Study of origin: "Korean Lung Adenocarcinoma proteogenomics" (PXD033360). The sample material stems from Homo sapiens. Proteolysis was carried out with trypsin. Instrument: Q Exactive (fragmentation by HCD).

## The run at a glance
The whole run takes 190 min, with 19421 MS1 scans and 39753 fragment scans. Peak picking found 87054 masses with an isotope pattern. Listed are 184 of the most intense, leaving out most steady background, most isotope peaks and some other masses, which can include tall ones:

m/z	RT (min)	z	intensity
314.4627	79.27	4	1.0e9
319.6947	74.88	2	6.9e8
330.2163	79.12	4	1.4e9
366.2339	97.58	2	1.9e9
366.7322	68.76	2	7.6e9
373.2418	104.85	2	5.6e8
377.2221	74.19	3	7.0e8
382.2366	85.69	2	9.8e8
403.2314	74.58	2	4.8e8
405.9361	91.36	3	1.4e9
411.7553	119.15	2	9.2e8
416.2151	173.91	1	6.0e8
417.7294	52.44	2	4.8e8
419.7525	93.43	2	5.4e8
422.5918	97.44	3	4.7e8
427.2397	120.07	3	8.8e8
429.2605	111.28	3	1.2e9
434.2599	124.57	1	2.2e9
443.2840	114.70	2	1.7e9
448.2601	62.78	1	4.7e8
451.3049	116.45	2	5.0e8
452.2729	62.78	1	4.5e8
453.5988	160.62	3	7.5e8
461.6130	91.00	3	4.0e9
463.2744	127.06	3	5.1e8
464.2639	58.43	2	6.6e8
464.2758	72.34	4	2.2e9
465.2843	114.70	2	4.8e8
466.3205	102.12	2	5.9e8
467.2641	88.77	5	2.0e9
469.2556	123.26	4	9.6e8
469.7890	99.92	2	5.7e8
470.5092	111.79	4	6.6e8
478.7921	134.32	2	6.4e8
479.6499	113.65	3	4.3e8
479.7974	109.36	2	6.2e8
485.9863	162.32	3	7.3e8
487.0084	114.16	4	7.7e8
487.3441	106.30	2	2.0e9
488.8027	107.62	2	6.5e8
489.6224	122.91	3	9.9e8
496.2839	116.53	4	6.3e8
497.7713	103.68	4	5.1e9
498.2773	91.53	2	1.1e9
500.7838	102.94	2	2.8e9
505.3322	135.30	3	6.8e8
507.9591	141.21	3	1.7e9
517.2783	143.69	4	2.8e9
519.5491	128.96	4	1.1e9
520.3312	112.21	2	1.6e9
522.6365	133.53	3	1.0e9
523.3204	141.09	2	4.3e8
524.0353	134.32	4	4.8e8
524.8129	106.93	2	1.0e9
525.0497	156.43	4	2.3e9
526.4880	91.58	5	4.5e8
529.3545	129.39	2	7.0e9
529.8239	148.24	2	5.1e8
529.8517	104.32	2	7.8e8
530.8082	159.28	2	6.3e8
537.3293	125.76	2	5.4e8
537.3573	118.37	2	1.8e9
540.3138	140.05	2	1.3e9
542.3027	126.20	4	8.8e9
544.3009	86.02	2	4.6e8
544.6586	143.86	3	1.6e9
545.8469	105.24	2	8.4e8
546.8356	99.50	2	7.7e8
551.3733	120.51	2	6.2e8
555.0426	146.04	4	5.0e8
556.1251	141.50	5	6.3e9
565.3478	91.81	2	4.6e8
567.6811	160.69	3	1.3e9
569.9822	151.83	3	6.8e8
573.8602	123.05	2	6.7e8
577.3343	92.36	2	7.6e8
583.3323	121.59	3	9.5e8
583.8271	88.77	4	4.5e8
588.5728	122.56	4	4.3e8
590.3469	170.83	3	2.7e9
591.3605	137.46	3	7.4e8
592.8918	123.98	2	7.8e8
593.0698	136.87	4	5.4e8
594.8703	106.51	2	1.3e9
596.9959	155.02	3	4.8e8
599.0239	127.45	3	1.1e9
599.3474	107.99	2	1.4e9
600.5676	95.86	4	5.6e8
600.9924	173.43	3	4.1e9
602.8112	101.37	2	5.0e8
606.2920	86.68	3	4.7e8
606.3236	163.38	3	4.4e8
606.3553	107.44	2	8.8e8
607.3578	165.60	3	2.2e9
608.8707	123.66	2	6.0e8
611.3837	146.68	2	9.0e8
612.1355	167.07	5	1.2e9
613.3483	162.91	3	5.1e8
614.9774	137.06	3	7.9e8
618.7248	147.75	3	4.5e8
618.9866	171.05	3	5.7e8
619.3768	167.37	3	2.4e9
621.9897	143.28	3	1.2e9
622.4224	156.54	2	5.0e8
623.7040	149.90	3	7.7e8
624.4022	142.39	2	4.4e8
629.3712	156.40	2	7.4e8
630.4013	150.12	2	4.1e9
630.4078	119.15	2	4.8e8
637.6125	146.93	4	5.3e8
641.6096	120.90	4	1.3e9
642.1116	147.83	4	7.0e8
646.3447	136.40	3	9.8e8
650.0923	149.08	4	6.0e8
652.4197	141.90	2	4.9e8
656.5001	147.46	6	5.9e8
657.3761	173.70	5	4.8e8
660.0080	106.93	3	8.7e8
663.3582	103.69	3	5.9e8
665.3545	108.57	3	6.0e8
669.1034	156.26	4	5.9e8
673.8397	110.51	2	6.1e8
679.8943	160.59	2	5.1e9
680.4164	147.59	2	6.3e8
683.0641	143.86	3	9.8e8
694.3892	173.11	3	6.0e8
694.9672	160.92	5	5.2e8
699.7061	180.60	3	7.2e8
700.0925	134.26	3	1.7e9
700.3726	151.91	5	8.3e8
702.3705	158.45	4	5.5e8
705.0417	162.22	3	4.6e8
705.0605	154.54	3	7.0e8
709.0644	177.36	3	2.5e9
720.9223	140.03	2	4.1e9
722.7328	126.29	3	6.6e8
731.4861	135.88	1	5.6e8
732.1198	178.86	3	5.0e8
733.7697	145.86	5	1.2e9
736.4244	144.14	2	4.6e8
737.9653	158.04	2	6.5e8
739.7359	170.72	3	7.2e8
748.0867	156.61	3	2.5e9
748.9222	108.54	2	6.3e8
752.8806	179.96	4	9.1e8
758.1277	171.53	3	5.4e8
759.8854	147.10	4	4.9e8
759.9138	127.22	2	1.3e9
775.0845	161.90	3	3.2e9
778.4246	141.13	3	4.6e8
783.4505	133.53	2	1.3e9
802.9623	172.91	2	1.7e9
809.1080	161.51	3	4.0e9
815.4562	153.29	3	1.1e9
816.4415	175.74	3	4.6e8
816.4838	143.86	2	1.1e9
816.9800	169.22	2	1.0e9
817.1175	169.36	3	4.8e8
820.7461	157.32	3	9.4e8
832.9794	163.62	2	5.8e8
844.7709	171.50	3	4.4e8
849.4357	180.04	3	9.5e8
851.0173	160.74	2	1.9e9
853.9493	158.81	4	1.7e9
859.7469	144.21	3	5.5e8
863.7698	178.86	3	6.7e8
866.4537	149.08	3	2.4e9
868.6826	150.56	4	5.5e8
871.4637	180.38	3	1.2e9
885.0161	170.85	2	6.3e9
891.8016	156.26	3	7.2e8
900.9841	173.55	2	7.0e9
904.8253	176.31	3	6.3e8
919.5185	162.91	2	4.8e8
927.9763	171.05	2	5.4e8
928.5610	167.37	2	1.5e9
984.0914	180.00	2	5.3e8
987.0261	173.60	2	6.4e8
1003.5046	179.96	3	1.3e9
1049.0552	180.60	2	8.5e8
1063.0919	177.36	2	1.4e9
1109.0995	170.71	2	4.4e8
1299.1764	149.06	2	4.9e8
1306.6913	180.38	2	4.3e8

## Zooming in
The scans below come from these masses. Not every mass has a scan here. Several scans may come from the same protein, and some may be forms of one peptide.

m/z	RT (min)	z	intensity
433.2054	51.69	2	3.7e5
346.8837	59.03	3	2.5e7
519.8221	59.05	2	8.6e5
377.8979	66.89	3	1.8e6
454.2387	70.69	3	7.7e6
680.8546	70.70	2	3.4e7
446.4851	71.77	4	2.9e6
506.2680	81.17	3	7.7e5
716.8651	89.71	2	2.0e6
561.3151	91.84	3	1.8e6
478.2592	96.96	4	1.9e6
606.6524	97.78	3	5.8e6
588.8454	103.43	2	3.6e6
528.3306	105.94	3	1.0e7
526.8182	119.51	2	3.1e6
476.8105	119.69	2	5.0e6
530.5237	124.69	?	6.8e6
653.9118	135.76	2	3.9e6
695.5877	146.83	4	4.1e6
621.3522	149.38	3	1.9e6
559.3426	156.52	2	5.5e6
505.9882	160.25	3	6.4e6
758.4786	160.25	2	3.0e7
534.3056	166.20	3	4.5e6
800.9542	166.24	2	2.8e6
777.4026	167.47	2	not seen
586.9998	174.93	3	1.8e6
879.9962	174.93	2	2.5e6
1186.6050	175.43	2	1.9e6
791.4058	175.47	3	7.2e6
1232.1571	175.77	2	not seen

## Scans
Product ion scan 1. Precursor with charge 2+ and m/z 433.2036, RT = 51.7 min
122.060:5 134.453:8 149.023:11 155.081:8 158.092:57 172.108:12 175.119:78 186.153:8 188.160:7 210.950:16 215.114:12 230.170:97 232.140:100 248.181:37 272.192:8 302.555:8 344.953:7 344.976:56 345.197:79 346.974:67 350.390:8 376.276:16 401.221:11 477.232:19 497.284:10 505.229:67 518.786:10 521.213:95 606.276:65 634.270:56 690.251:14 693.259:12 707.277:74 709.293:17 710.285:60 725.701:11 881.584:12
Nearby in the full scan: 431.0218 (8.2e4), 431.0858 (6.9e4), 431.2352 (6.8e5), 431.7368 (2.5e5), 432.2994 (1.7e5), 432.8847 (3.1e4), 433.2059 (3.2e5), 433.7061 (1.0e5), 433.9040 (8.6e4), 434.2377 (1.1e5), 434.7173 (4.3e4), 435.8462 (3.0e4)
Peak assignments: no assignments
Best match: no confident match

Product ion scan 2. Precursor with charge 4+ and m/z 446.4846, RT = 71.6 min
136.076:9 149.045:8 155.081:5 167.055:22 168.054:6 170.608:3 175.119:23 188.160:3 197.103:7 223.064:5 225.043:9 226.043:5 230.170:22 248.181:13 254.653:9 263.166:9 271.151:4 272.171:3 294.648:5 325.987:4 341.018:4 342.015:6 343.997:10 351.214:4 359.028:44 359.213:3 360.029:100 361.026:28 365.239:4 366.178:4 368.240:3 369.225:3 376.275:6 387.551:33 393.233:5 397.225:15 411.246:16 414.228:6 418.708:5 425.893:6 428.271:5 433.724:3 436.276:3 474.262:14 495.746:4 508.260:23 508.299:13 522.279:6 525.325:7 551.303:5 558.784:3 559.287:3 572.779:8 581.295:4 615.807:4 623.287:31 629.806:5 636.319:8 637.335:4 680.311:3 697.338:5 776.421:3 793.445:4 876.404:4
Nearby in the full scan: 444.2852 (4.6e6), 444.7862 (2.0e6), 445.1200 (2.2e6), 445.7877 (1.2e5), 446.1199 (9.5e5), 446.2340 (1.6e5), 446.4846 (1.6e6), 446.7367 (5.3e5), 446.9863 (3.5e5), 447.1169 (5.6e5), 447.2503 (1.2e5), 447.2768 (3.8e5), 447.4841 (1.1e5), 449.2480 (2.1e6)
Peak assignments:
- 136.076: imm(Y)
- 175.119: y_1
- 230.170: intact tag
- 254.653: y_4-NH3 2+
- 263.166: y_4 2+
- 271.151: int GRG
- 351.214: int PPR
- 365.239: a_1
- 366.178: int PPGN
- 387.551: y_11 3+
- 393.233: b_1
- 397.225: y_7 2+
- 411.246: y_3-NH3
- 418.708: b_5 2+
- 425.893: y_12 3+
- 428.271: y_3
- 474.262: y_9 2+
- 495.746: b_7 2+
- 508.260: b_2
- 508.299: y_4-NH3
- 525.325: y_4
- 572.779: b_9 2+
- 623.287: b_3
- 629.806: b_10 2+
- 680.311: b_4
- 776.421: y_7-NH3
- 793.445: y_7
- 876.404: b_6-NH3
Best match: [TMT6plex]-YDDGRGPPGNPPRR (0.99)

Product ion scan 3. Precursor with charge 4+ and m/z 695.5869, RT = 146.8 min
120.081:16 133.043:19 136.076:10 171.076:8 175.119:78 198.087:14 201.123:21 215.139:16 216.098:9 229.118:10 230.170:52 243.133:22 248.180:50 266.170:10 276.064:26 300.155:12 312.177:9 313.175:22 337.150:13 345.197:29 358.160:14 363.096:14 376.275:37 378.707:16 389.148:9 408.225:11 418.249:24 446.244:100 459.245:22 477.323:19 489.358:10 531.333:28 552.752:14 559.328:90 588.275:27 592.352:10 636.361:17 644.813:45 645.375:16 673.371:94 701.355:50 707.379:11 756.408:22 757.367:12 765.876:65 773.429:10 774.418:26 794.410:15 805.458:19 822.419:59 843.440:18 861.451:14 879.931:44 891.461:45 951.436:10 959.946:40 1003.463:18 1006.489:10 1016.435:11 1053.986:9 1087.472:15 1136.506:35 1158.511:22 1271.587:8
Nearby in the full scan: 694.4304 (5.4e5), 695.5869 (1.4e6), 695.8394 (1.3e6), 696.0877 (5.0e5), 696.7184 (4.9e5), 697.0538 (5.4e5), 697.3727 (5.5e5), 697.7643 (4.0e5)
Peak assignments:
- 120.081: imm(F)
- 133.043: imm(C(cam))
- 175.119: y_1
- 198.087: int NT-H2O
- 201.123: int DI-CO
- 215.139: int TI
- 216.098: int NT
- 229.118: int DI
- 230.170: intact tag
- 243.133: int IE
- 276.064: int C[Carbamidomethyl]D
- 312.177: y_2
- 345.197: b_1
- 358.160: int DIE
- 363.096: int SC[Carbamidomethyl]D
- 389.148: int C[Carbamidomethyl]DI
- 418.249: a_2
- 446.244: b_2
- 459.245: y_3
- 531.333: a_3
- 552.752: y_8 2+
- 559.328: b_3
- 588.275: y_9 2+
- 644.813: y_10 2+
- 645.375: a_4
- 673.371: b_4
- 701.355: y_11 2+
- 756.408: b_5-H2O
- 757.367: y_12-NH3 2+
- 765.876: y_12 2+
- 774.418: b_5
- 822.419: y_13 2+
- 843.440: b_6-H2O
- 861.451: b_6
- 879.931: y_14 2+
- 951.436: y_15-NH3 2+
- 959.946: y_15 2+
- 1003.463: y_16 2+
- 1016.435: y_7-NH3
- 1053.986: y_17 2+
- 1087.472: y_8-NH3
- 1136.506: b_8
- 1158.511: y_9-NH3
- 1271.587: y_10-NH3
Best match: [TMT6plex]-DTINTSC[Carbamidomethyl]DIELLAAC[Carbamidomethyl]REEFHR (0.99)

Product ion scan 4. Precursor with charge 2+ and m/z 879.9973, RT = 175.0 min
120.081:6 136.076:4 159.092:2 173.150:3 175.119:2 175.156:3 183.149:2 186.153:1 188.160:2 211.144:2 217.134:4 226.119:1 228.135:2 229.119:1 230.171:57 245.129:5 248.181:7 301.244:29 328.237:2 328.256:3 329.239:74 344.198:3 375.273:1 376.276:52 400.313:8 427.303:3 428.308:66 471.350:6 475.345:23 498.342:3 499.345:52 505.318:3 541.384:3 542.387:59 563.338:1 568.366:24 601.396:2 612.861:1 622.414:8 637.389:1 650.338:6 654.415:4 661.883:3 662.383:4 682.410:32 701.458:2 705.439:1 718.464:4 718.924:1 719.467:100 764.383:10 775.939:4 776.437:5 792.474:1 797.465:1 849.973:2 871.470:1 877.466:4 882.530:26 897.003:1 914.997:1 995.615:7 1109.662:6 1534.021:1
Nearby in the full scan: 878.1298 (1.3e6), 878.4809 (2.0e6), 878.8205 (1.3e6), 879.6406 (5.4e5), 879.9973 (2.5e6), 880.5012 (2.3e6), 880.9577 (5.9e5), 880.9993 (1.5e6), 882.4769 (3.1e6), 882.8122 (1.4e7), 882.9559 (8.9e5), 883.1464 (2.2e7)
Peak assignments:
- 120.081: imm(F)
- 136.076: imm(Y)
- 217.134: int PF-CO
- 228.135: int NL
- 230.171: intact tag
- 245.129: int PF
- 301.244: a_1
- 329.239: b_1
- 344.198: int PFV
- 376.276: y_1
- 400.313: a_2
- 428.308: b_2
- 471.350: a_3
- 475.345: y_2
- 499.345: b_3
- 622.414: y_3
- 650.338: b_4
- 701.458: y_4-H2O
- 719.467: y_4
- 764.383: b_5
- 877.466: b_6
- 882.530: y_5
- 995.615: y_6
- 1109.662: y_7
Best match: [TMT6plex]-VVAC[Trioxidation]NLYPFVK[TMT6plex] (0.90)

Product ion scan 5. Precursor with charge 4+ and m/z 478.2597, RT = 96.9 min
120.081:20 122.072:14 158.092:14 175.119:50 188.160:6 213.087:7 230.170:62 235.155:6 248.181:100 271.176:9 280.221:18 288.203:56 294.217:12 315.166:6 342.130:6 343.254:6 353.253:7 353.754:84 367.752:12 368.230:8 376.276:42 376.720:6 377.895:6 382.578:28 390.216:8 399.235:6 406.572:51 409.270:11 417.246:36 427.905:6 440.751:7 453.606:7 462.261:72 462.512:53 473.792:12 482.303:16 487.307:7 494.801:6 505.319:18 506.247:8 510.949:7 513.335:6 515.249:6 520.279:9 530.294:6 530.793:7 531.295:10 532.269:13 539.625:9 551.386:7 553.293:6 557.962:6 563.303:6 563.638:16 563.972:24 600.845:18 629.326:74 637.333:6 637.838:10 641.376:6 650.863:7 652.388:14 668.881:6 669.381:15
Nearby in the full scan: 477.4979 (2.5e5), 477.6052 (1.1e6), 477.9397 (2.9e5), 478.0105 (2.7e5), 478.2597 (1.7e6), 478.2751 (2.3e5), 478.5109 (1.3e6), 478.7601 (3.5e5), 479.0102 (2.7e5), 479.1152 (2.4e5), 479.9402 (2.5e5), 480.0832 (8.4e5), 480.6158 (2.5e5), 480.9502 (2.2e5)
Peak assignments:
- 120.081: imm(F)
- 158.092: y_1-NH3
- 175.119: y_1
- 230.170: intact tag
- 271.176: y_2-NH3
- 288.203: y_2
- 294.217: b_1 2+
- 315.166: y_5 2+
- 342.130: int PDE
- 367.752: b_2 2+
- 399.235: y_3-H2O
- 417.246: y_3
- 427.905: b_6 3+
- 462.261: prec-CH4SO 4+
- 462.512: prec-CH4SO 4+ isotope
- 506.247: y_8-H2O 2+
- 515.249: y_8 2+
- 532.269: y_4
- 629.326: y_5
Best match: [TMT6plex]-K[TMT6plex]FM[Oxidation]ERDPDELR (0.99)

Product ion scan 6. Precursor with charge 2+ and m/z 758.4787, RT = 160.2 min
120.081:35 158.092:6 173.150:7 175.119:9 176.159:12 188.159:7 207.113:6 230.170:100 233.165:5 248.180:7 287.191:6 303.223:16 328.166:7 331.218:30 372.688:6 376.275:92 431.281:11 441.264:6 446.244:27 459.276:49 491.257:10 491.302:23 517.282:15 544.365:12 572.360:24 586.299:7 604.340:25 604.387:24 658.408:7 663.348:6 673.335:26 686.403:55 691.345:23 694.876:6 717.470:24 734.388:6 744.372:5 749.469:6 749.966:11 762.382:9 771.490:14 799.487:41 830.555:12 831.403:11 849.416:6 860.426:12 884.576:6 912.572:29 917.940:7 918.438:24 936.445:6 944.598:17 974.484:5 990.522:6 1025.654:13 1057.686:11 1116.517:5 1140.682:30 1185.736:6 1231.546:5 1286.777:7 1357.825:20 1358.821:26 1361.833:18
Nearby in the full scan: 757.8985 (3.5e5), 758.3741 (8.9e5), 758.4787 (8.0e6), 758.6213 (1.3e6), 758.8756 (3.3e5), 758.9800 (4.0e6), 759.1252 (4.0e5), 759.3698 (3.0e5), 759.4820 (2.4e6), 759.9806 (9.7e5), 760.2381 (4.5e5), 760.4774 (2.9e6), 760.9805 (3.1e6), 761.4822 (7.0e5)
Peak assignments:
- 230.170: intact tag
- 303.223: a_1
- 331.218: b_1
- 376.275: y_1
- 431.281: a_2
- 441.264: b_2-H2O
- 459.276: b_2
- 491.302: y_2
- 544.365: a_3
- 572.360: b_3
- 604.387: y_3
- 658.408: a_4
- 686.403: b_4
- 717.470: y_4
- 749.469: prec-H2O 2+
- 749.966: prec-NH3 2+
- 771.490: a_5
- 799.487: b_5
- 830.555: y_5
- 884.576: a_6
- 912.572: b_6
- 944.598: y_6
- 1025.654: b_7
- 1057.686: y_7
- 1140.682: b_8
- 1185.736: y_8
Best match: [TMT6plex]-TQLNLLLDK[TMT6plex] (0.99)

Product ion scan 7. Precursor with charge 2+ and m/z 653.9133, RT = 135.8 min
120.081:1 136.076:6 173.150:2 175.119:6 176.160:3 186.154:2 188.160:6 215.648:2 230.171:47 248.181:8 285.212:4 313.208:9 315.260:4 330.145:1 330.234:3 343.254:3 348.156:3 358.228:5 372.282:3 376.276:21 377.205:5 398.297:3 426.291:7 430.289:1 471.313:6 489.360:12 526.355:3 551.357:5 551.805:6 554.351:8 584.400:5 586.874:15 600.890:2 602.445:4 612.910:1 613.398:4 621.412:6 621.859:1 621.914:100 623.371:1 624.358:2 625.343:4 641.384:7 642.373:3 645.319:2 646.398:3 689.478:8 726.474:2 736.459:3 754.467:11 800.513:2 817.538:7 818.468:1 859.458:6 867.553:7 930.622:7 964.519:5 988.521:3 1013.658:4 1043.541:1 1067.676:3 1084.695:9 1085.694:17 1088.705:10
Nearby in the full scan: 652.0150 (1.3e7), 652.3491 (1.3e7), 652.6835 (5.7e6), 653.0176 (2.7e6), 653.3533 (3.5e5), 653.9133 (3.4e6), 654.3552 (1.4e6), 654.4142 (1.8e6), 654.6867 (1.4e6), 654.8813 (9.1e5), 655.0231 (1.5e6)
Peak assignments:
- 230.171: intact tag
- 376.276: y_1
- 377.205: b_1
- 426.291: b_2-CH4SO
- 489.360: y_2
- 554.351: b_3-CH4SO
- 602.445: y_3
- 621.914: prec-CH4SO 2+
- 641.384: b_4-CH4SO
- 689.478: y_4
- 754.467: b_5-CH4SO
- 800.513: y_5-NH3
- 817.538: y_5
- 818.468: b_5
- 867.553: b_6-CH4SO
- 930.622: y_6
Best match: [TMT6plex]-M[Oxidation]LQSLLK[TMT6plex] (0.85)
Probable co-eluting peptide: [TMT6plex]-QLIC[Carbamidomethyl]DPSYIPDRVR (3+, m/z 654.35): y_1 175.119, y_3 430.289, b_2 471.313, b_3 584.400, y_5 642.373, b_5 859.458, b_7 1043.541

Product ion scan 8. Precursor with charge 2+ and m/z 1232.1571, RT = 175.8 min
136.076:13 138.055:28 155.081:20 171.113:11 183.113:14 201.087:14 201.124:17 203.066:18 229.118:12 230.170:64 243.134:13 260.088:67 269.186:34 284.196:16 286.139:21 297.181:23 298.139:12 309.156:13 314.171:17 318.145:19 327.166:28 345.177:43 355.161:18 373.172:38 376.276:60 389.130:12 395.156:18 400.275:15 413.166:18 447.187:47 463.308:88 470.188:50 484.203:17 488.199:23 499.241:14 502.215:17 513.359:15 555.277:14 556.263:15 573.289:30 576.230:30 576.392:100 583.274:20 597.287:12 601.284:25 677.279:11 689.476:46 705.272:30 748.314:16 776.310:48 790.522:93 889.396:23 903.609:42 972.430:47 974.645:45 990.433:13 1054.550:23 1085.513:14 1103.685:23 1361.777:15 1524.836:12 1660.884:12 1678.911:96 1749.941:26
Peak assignments:
- 136.076: imm(Y)
- 155.081: int PG
- 171.113: int GI
- 201.087: int EA
- 201.124: a_2
- 203.066: int SD
- 229.118: b_2
- 230.170: intact tag
- 260.088: int SDG
- 284.196: int GII
- 286.139: int DGI
- 298.139: b_3-H2O
- 314.171: int EAL
- 318.145: int PGY
- 373.172: int SDGI
- 376.276: y_1
- 413.166: b_4-H2O
- 447.187: int PGYE
- 463.308: y_2
- 470.188: b_5-H2O
- 488.199: b_5
- 573.289: a_6
- 576.230: int PGYEE
- 576.392: y_3
- 583.274: b_6-H2O
- 601.284: b_6
- 689.476: y_4
- 705.272: int PGYEEE
- 790.522: y_5
- 903.609: y_6
- 974.645: y_7
- 1103.685: y_8
- 1361.777: y_10
- 1524.836: y_11
- 1678.911: y_13
- 1749.941: y_14
Best match: EVSDGIIAPGYEEEALTILSK[TMT6plex] (0.99)

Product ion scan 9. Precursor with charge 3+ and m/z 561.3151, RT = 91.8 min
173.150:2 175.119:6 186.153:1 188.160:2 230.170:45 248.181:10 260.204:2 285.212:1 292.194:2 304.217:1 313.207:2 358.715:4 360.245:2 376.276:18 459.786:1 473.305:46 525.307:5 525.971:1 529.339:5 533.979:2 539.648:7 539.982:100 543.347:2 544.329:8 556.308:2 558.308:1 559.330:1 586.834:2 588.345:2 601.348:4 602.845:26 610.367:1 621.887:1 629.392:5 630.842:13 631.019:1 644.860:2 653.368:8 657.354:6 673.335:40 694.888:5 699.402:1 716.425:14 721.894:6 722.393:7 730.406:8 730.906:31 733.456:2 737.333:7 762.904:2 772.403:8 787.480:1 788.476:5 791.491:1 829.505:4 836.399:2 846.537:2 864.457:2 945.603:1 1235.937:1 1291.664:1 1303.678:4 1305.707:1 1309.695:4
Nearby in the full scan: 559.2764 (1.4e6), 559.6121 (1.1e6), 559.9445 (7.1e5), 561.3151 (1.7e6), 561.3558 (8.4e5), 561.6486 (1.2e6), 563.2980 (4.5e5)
Peak assignments:
- 230.170: intact tag
- 358.715: y_4-NH3 2+
- 376.276: y_1
- 473.305: y_6 2+
- 539.982: prec-CH4SO 3+
- 558.308: b_4-CH4SO
- 559.330: y_8 2+
- 602.845: y_9 2+
- 629.392: y_3-NH3
- 644.860: y_10-NH3 2+
- 653.368: y_10 2+
- 673.335: b_5-CH4SO
- 716.425: y_4-NH3
- 733.456: y_4
- 737.333: b_5
- 772.403: b_6-CH4SO
- 829.505: y_5-NH3
- 836.399: b_6
- 846.537: y_5
- 945.603: y_6
Best match: [TMT6plex]-M[Oxidation]TSGDVLSNRK[TMT6plex] (0.99)

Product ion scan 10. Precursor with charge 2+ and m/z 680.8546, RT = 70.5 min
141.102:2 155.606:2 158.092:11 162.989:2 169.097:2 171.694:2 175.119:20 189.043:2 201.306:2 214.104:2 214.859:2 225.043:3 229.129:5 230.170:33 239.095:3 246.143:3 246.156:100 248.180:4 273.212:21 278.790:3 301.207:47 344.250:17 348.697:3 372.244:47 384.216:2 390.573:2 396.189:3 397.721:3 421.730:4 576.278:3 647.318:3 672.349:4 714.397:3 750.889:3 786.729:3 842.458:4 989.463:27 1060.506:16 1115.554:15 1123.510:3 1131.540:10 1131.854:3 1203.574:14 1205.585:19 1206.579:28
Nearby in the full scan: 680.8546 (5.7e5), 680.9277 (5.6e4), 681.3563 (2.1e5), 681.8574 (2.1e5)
Peak assignments:
- 141.102: int AP-CO
- 158.092: y_1-NH3
- 169.097: int AP
- 175.119: y_1
- 229.129: y_2-NH3
- 230.170: intact tag
- 246.156: y_2
- 273.212: a_1
- 301.207: b_1
- 344.250: a_2
- 372.244: b_2
- 576.278: y_6
- 647.318: y_7
- 672.349: prec-NH3 2+
- 714.397: b_6
- 842.458: b_8
- 989.463: y_11
- 1060.506: y_12
- 1115.554: b_11
Best match: [TMT6plex]-AAPASSAGASDAR (0.99)

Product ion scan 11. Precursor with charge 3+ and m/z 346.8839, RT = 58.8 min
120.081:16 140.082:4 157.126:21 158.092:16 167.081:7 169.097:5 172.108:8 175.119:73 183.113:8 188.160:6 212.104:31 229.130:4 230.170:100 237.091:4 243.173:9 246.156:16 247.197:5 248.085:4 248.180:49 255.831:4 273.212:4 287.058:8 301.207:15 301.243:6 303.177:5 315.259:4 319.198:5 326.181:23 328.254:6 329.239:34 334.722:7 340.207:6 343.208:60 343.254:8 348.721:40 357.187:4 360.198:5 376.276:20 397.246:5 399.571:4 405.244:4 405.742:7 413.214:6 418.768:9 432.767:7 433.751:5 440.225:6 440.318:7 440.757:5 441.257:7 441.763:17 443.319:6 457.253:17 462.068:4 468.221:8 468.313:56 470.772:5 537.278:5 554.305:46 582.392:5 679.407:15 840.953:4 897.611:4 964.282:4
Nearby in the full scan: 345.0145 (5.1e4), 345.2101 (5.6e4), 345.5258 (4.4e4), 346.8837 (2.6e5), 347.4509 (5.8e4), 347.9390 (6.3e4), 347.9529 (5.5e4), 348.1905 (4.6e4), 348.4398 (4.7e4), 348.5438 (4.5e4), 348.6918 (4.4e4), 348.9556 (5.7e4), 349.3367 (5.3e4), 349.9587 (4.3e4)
Peak assignments:
- 158.092: y_1-NH3
- 169.097: int PA
- 172.108: y_3 2+
- 175.119: y_1
- 212.104: int PN
- 229.130: y_4 2+
- 230.170: intact tag
- 243.173: b_2 2+
- 246.156: y_2
- 301.243: a_1
- 326.181: y_3-NH3
- 329.239: b_1
- 340.207: b_4-NH3 2+
- 343.208: y_3
- 348.721: b_4 2+
- 397.246: b_5 2+
- 432.767: b_6 2+
- 440.225: y_4-NH3
- 457.253: y_4
- 468.313: b_2-NH3
- 537.278: y_5-NH3
- 554.305: y_5
- 582.392: b_3
- 679.407: b_4-NH3
Best match: [TMT6plex]-VRPNPAR (0.99)

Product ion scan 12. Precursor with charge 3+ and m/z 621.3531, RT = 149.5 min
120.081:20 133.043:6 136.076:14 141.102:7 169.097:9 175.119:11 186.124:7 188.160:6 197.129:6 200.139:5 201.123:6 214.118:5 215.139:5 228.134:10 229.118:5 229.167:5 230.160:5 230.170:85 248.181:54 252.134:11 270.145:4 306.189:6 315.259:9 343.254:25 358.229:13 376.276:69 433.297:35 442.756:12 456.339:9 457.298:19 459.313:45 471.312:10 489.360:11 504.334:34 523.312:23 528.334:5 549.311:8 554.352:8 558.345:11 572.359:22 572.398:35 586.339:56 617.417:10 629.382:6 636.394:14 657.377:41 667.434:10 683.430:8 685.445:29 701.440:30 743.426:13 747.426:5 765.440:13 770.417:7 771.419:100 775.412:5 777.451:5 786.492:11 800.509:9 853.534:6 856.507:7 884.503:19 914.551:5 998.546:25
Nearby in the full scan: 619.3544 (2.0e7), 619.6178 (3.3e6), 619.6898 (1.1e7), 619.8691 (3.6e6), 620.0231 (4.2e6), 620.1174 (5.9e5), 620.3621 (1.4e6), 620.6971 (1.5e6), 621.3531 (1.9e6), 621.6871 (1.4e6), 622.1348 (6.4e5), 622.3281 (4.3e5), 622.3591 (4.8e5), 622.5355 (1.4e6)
Peak assignments:
- 230.170: intact tag
- 315.259: a_1
- 343.254: b_1
- 376.276: y_1
- 457.298: b_2
- 459.313: y_2-CH4SO
- 523.312: y_2
- 558.345: a_3
- 572.398: y_3-CH4SO
- 586.339: b_3
- 629.382: a_4
- 636.394: y_3
- 657.377: b_4
- 701.440: y_4-CH4SO
- 743.426: a_5
- 747.426: y_4-H2O
- 765.440: y_4
- 771.419: b_5
- 800.509: y_5-CH4SO
- 856.507: a_6
- 884.503: b_6
- 914.551: y_6-CH4SO
- 998.546: b_7
Best match: [TMT6plex]-LNEANLNVELM[Oxidation]K[TMT6plex] (0.99)

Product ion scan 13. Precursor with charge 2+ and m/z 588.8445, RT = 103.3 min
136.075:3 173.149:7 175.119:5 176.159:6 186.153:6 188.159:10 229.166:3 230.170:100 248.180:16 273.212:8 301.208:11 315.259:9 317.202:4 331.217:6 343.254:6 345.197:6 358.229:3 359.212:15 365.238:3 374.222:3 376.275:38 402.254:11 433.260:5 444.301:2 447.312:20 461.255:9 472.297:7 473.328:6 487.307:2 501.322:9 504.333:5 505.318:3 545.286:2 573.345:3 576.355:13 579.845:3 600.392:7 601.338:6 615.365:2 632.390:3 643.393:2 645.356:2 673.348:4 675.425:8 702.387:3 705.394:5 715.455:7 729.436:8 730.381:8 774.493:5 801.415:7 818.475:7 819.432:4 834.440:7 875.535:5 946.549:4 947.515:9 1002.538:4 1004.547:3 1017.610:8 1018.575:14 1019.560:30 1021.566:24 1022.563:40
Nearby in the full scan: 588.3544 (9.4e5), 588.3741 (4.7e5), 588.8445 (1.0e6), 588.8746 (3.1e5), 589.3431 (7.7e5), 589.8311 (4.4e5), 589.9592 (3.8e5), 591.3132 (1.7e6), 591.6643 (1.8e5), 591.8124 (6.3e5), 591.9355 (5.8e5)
Peak assignments:
- 230.170: intact tag
- 317.202: b_1
- 374.222: b_2
- 376.275: y_1
- 447.312: y_2
- 487.307: y_3-NH3
- 504.333: y_3
- 545.286: b_4
- 615.365: y_4-NH3
- 632.390: y_4
- 673.348: b_5
Best match: [TMT6plex]-SGGNQGAK[TMT6plex] (0.90)

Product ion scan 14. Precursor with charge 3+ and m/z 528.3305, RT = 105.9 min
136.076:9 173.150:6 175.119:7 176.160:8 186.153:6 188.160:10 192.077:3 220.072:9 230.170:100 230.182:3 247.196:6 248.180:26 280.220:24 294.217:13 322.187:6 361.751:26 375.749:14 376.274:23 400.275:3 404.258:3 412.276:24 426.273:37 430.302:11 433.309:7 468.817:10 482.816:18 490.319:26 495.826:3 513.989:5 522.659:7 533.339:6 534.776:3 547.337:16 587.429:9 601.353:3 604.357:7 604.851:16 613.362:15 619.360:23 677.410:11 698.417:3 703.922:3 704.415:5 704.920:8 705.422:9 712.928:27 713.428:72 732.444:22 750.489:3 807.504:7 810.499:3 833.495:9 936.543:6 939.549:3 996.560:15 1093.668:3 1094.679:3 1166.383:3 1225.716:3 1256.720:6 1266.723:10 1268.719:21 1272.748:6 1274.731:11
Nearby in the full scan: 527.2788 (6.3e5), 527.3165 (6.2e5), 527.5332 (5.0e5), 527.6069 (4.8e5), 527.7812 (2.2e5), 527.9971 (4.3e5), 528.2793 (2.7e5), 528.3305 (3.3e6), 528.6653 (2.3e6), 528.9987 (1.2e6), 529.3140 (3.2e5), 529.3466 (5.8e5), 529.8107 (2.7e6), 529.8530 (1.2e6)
Peak assignments:
- 136.076: imm(Y)
- 230.170: intact tag
- 294.217: b_1 2+
- 375.749: b_2 2+
- 376.274: y_1
- 426.273: b_3 2+
- 482.816: b_4 2+
- 490.319: y_2
- 522.659: prec-NH3 3+
- 547.337: b_5 2+
- 587.429: b_1
- 601.353: y_3-H2O
- 604.357: b_6 2+
- 619.360: y_3
- 732.444: y_4
- 750.489: b_2
- 833.495: y_5
- 996.560: y_6
- 1093.668: b_5
- 1094.679: b_5 isotope
Best match: [TMT6plex]-K[TMT6plex]YTLENK[TMT6plex] (0.99)

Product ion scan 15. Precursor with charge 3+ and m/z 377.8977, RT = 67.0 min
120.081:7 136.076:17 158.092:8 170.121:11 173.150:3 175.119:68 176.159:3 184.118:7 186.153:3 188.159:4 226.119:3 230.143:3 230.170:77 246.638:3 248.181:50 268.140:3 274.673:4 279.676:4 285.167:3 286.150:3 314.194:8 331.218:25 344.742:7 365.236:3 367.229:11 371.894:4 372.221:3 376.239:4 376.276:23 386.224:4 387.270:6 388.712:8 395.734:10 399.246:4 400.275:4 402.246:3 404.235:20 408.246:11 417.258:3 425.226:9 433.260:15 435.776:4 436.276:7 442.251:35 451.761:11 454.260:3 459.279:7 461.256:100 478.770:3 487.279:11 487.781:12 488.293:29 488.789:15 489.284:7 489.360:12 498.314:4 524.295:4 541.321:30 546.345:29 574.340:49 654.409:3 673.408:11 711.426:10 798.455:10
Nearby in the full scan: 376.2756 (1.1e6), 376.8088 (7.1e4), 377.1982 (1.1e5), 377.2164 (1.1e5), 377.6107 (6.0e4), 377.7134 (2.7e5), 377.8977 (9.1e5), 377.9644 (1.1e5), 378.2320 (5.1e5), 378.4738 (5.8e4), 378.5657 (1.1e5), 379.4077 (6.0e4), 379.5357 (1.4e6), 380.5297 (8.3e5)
Peak assignments:
- 158.092: y_1-NH3
- 175.119: y_1
- 230.143: y_3 2+
- 230.170: intact tag
- 279.676: y_4 2+
- 285.167: int QR
- 314.194: y_2-NH3
- 331.218: y_2
- 371.894: prec-H2O 3+
- 372.221: prec-NH3 3+
- 376.239: a_2
- 386.224: b_2-H2O
- 404.235: b_2
- 408.246: y_7 2+
- 433.260: a_3
- 442.251: y_3-NH3
- 459.279: y_3
- 461.256: b_3
- 541.321: y_4-NH3
- 546.345: a_4
- 574.340: b_4
- 654.409: y_5-NH3
- 673.408: b_5
- 711.426: y_6-NH3
- 798.455: y_7-NH3
Best match: [TMT6plex]-SSGLVQRR (0.99)

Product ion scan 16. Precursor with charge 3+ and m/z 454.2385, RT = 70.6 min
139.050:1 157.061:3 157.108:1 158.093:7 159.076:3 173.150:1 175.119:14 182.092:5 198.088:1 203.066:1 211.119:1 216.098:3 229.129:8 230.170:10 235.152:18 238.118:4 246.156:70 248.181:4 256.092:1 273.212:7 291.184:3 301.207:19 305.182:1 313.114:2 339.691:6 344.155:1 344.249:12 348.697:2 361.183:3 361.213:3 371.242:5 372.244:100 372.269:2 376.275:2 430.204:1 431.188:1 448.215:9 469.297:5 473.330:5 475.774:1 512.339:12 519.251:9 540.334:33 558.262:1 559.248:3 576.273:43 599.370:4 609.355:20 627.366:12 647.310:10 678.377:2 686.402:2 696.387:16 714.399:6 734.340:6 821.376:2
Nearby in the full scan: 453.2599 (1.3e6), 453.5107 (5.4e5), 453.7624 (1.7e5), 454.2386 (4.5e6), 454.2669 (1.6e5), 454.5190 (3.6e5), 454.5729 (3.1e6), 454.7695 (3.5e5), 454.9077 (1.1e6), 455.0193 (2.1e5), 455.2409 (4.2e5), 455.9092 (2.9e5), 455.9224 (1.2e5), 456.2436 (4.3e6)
The same neutral mass as scan 10, at another charge and at about the same time. The peaks in common include that scan's b_1, b_2, b_6, y_1, y_2, y_6 and y_7.
Peak assignments:
- 157.108: y_1-H2O
- 158.093: y_1-NH3
- 159.076: int AS
- 175.119: y_1
- 203.066: int SD
- 216.098: y_4-NH3 2+
- 229.129: y_2-NH3
- 230.170: intact tag
- 246.156: y_2
- 273.212: a_1
- 301.207: b_1
- 344.155: y_3-NH3
- 344.249: a_2
- 361.183: y_3
- 372.244: b_2
- 430.204: y_4-H2O
- 431.188: y_4-NH3
- 448.215: y_4
- 469.297: b_3
- 512.339: a_4
- 519.251: y_5
- 540.334: b_4
- 558.262: y_6-H2O
- 559.248: y_6-NH3
- 576.273: y_6
- 599.370: a_5
- 609.355: b_5-H2O
- 627.366: b_5
- 647.310: y_7
- 686.402: a_6
- 696.387: b_6-H2O
- 714.399: b_6
- 734.340: y_8
- 821.376: y_9
Best match: [TMT6plex]-AAPASSAGASDAR (0.99)

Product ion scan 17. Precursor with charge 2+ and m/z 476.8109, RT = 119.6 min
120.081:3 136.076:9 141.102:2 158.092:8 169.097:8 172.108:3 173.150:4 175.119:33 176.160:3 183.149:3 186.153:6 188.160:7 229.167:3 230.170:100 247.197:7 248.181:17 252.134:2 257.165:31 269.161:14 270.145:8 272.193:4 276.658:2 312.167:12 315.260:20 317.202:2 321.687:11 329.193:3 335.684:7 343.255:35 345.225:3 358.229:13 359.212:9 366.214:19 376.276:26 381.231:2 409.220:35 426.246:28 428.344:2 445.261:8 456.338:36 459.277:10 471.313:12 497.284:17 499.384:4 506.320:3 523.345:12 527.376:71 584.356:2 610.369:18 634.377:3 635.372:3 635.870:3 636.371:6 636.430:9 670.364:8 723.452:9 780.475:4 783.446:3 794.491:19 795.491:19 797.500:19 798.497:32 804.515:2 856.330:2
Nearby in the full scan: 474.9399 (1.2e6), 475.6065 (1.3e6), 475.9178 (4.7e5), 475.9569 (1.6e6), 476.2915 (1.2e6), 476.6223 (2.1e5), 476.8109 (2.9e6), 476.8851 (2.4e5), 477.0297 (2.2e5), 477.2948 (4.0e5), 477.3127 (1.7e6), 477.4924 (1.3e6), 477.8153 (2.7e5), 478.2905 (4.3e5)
Peak assignments:
- 158.092: y_1-NH3
- 175.119: y_1
- 230.170: intact tag
- 252.134: int PPG
- 312.167: y_3-NH3
- 315.260: a_1
- 329.193: y_3
- 343.255: b_1
- 409.220: y_4-NH3
- 426.246: y_4
- 428.344: a_2
- 456.338: b_2
- 497.284: y_5
- 499.384: a_3
- 527.376: b_3
- 610.369: y_6
Best match: [TMT6plex]-LLAPPGR (0.95)

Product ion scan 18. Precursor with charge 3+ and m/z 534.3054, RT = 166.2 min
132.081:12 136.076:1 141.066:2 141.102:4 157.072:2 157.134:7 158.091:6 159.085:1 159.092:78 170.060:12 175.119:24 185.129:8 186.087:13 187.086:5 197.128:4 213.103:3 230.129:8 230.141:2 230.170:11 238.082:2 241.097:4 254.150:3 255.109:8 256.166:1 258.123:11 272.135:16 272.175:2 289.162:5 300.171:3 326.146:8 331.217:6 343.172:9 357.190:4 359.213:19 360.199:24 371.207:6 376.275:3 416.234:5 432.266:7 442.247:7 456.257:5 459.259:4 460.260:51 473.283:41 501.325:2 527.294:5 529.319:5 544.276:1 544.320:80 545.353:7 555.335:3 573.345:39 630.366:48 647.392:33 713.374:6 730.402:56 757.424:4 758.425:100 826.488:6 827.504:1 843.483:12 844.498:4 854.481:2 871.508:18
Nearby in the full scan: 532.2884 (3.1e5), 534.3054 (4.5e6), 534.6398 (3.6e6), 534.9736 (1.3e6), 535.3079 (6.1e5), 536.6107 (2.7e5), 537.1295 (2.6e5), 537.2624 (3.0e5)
Peak assignments:
- 157.134: int AL-CO
- 158.091: y_1-NH3
- 159.092: imm(W)
- 175.119: y_1
- 185.129: int AL
- 186.087: int GQ
- 230.129: int WA-CO
- 230.170: intact tag
- 256.166: int ALA
- 258.123: int WA
- 272.135: y_2-NH3
- 272.175: int IW-CO
- 289.162: y_2
- 300.171: int IW
- 331.217: a_1
- 343.172: y_3-NH3
- 357.190: y_6-NH3 2+
- 359.213: b_1
- 360.199: y_3
- 371.207: int IWA
- 432.266: a_2
- 442.247: b_2-H2O
- 456.257: y_4-NH3
- 460.260: b_2
- 473.283: y_4
- 527.294: y_5-NH3
- 544.320: y_5
- 545.353: a_3
- 555.335: b_3-H2O
- 573.345: b_3
- 630.366: b_4
- 713.374: y_6-NH3
- 730.402: y_6
- 758.425: b_5
- 843.483: y_7
- 854.481: b_6-NH3
- 871.508: b_6
Best match: [TMT6plex]-ETLGQIWALANR (0.99)

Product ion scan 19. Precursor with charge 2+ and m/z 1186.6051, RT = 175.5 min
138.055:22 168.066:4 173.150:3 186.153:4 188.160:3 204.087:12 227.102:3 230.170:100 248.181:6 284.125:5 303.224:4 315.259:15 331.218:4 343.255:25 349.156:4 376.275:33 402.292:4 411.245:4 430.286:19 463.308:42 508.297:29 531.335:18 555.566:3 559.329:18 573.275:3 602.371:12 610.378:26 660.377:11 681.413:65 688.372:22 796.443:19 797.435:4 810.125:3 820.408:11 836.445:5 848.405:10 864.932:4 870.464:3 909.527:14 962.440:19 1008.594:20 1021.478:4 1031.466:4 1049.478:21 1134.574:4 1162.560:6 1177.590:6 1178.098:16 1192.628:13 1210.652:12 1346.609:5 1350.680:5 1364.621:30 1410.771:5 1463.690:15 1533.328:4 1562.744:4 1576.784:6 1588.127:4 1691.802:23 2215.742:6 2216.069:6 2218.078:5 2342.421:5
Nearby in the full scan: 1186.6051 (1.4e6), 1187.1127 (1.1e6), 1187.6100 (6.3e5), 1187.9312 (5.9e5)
Peak assignments:
- 230.170: intact tag
- 315.259: a_1
- 343.255: b_1
- 376.275: y_1
- 402.292: a_2
- 430.286: b_2
- 463.308: y_2
- 531.335: a_3
- 559.329: b_3
- 610.378: y_3
- 660.377: a_4
- 681.413: y_4
- 688.372: b_4
- 796.443: y_5
- 820.408: a_5
- 848.405: b_5
- 909.527: y_6
- 962.440: b_6
- 1008.594: y_7
- 1021.478: a_7
- 1031.466: b_7-H2O
- 1049.478: b_7
- 1134.574: a_8
- 1162.560: b_8
- 1178.098: prec-NH3 2+
- 1210.652: y_9
- 1346.609: b_10-H2O
- 1364.621: b_10
- 1410.771: y_11
- 1463.690: b_11
- 1576.784: b_12
- 1691.802: b_13
Best match: [TMT6plex]-LSEEC[Carbamidomethyl]NSLSDVLDAFSK[TMT6plex] (0.99)

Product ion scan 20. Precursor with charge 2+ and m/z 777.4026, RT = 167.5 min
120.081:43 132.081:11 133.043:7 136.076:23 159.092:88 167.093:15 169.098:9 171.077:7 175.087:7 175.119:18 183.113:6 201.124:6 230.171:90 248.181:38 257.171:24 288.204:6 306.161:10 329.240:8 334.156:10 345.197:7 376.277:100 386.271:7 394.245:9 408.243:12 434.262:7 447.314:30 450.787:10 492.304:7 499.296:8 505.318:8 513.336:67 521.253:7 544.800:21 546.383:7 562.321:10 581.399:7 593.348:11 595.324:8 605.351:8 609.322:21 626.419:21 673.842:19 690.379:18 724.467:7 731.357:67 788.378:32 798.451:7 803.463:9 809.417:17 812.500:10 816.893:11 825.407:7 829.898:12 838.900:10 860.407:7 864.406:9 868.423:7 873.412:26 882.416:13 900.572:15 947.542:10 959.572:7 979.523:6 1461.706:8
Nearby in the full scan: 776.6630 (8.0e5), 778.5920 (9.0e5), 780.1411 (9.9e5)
Peak assignments: no assignments
Best match: no reliable match

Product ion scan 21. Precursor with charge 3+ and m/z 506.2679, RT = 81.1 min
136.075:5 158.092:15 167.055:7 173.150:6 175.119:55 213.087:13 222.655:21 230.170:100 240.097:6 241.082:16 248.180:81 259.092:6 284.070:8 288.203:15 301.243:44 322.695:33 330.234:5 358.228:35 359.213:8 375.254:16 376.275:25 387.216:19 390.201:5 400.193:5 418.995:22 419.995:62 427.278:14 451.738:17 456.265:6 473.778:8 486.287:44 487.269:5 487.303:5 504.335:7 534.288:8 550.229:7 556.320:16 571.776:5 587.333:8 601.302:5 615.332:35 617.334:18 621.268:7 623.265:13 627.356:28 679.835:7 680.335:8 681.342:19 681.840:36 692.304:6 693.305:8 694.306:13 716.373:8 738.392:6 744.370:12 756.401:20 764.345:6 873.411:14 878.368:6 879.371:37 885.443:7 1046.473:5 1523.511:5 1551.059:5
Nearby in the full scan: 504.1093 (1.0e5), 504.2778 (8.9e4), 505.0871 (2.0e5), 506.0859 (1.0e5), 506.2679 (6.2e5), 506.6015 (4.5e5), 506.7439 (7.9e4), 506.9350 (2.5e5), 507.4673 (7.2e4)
Peak assignments:
- 158.092: y_1-NH3
- 175.119: y_1
- 222.655: y_3 2+
- 230.170: intact tag
- 288.203: y_2
- 322.695: y_5 2+
- 330.234: a_1
- 358.228: b_1
- 387.216: y_6 2+
- 427.278: y_3-NH3
- 451.738: y_7 2+
- 486.287: b_2
- 556.320: y_4-NH3
- 571.776: y_9-NH3 2+
- 587.333: a_3
- 615.332: b_3
- 627.356: y_5-NH3
- 716.373: a_4
- 744.370: b_4
- 756.401: y_6-NH3
- 873.411: b_5
- 885.443: y_7-NH3
Best match: [TMT6plex]-QQEEEAERLR (0.99)

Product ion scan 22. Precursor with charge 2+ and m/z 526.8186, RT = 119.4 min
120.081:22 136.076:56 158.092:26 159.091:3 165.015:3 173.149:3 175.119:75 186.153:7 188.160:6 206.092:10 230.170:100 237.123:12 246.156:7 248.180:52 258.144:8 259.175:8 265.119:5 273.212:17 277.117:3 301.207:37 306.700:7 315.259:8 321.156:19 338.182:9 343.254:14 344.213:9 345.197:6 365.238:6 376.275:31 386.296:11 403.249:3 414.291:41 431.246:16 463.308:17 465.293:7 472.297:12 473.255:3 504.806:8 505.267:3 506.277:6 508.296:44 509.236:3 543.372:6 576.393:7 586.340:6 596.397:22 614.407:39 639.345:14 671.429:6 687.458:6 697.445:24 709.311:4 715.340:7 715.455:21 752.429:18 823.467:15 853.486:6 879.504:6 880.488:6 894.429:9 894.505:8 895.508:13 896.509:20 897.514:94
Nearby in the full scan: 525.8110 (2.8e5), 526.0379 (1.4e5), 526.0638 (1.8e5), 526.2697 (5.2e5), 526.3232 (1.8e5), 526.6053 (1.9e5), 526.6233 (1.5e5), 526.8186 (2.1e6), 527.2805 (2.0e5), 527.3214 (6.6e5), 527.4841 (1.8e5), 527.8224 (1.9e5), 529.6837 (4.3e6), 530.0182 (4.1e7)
Peak assignments:
- 136.076: imm(Y)
- 158.092: y_1-NH3
- 175.119: y_1
- 230.170: intact tag
- 273.212: a_1
- 301.207: b_1
- 321.156: y_2-NH3
- 338.182: y_2
- 386.296: a_2
- 414.291: b_2
- 509.236: y_4-NH3
- 596.397: b_4-H2O
- 614.407: b_4
- 639.345: y_5
- 687.458: a_5
- 697.445: b_5-H2O
- 715.455: b_5
- 752.429: y_6
Best match: [TMT6plex]-AILSTYR (0.95)

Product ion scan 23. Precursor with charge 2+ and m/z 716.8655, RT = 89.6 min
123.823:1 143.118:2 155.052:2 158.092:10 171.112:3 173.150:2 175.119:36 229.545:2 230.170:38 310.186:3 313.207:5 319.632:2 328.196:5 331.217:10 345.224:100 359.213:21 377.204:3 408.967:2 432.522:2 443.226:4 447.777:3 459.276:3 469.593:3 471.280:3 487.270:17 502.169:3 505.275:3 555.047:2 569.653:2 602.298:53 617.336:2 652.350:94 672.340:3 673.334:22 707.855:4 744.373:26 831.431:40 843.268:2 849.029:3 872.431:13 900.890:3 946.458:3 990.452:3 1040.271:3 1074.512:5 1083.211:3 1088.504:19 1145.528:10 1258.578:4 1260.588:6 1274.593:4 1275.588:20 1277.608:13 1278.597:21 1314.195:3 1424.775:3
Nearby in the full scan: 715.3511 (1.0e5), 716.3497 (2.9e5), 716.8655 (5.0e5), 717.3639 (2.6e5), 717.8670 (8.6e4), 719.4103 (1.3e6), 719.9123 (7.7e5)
Peak assignments:
- 143.118: int GL-CO
- 158.092: y_1-NH3
- 171.112: int GL
- 175.119: y_1
- 230.170: intact tag
- 328.196: y_3-NH3
- 331.217: a_1
- 345.224: y_3
- 359.213: b_1
- 443.226: y_4-NH3
- 459.276: a_2
- 487.270: b_2
- 602.298: b_3
- 673.334: b_4
- 707.855: prec-H2O 2+
- 744.373: b_5
- 831.431: y_8
- 872.431: b_6
- 946.458: y_9
- 1074.512: y_10
- 1088.504: b_8
- 1145.528: b_9
Best match: [TMT6plex]-EQDAAQTDGLR (0.99)

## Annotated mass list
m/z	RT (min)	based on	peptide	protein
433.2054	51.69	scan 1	unlabelled	-
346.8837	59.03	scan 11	[TMT6plex]-VRPNPAR	SCYL1
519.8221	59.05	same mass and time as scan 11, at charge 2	[TMT6plex]-VRPNPAR	SCYL1
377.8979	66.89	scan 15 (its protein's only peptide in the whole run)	[TMT6plex]-SSGLVQRR	GOLPH3 (rests on one peptide)
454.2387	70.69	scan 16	[TMT6plex]-AAPASSAGASDAR	LPCAT1
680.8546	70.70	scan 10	[TMT6plex]-AAPASSAGASDAR	LPCAT1
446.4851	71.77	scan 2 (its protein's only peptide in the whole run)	[TMT6plex]-YDDGRGPPGNPPRR	SELENOK (rests on one peptide)
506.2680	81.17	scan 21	[TMT6plex]-QQEEEAERLR	MYO6
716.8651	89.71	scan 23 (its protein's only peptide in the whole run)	[TMT6plex]-EQDAAQTDGLR	SYNPO2 (rests on one peptide)
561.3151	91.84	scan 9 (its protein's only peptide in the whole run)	[TMT6plex]-M[Oxidation]TSGDVLSNRK[TMT6plex]	BPNT2 (rests on one peptide)
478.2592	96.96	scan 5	[TMT6plex]-K[TMT6plex]FM[Oxidation]ERDPDELR	UCHL3
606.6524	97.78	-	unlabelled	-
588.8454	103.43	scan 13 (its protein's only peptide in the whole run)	[TMT6plex]-SGGNQGAK[TMT6plex]	DGKZ (rests on one peptide)
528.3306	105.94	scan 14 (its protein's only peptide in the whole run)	[TMT6plex]-K[TMT6plex]YTLENK[TMT6plex]	LRRC47 (rests on one peptide)
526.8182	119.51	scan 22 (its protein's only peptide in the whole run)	[TMT6plex]-AILSTYR	LOXL2 (rests on one peptide)
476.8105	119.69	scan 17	[TMT6plex]-LLAPPGR	LPCAT1 (or a close relative)
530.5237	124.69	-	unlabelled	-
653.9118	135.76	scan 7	[TMT6plex]-M[Oxidation]LQSLLK[TMT6plex]	MYO6 (or a close relative)
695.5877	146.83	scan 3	[TMT6plex]-DTINTSC[Carbamidomethyl]DIELLAAC[Carbamidomethyl]REEFHR	MYO6
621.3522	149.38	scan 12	[TMT6plex]-LNEANLNVELM[Oxidation]K[TMT6plex]	SCYL1
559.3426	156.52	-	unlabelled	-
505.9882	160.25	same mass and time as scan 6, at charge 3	[TMT6plex]-TQLNLLLDK[TMT6plex]	MYO6
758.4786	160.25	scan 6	[TMT6plex]-TQLNLLLDK[TMT6plex]	MYO6
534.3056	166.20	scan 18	[TMT6plex]-ETLGQIWALANR	SYNRG
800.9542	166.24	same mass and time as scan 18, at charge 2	[TMT6plex]-ETLGQIWALANR	SYNRG
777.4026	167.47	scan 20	unlabelled	-
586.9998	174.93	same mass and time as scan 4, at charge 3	[TMT6plex]-VVAC[Trioxidation]NLYPFVK[TMT6plex]	ATIC
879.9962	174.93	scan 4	[TMT6plex]-VVAC[Trioxidation]NLYPFVK[TMT6plex]	ATIC
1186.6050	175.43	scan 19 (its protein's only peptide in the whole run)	[TMT6plex]-LSEEC[Carbamidomethyl]NSLSDVLDAFSK[TMT6plex]	FASTKD2 (rests on one peptide)
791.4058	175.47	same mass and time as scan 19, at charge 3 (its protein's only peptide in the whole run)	[TMT6plex]-LSEEC[Carbamidomethyl]NSLSDVLDAFSK[TMT6plex]	FASTKD2 (rests on one peptide)
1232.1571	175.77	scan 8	EVSDGIIAPGYEEEALTILSK[TMT6plex]	ATIC

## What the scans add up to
- Scans 3, 6, 7 and 21: 4 peptides of Unconventional myosin-VI (MYO6, Q9UM54). These scans cover residues 649-657, 918-927, 1096-1116 and 1288-1294 of its 1294 residues. 1 of the peptides could also come from a close relative.
- Scans 4 and 8: 2 peptides of Bifunctional purine biosynthesis protein ATIC (ATIC, P31939). These scans cover residues 98-108 and 336-356 of its 592 residues.
- Scans 10, 16 and 17: 2 peptides of Lysophosphatidylcholine acyltransferase 1 (LPCAT1, Q8NF37). These scans cover residues 10-29 of its 534 residues. 1 of the peptides could also come from a close relative.
- Scans 11 and 12: 2 peptides of N-terminal kinase-like protein (SCYL1, Q96KG9). These scans cover residues 250-256 and 419-430 of its 808 residues.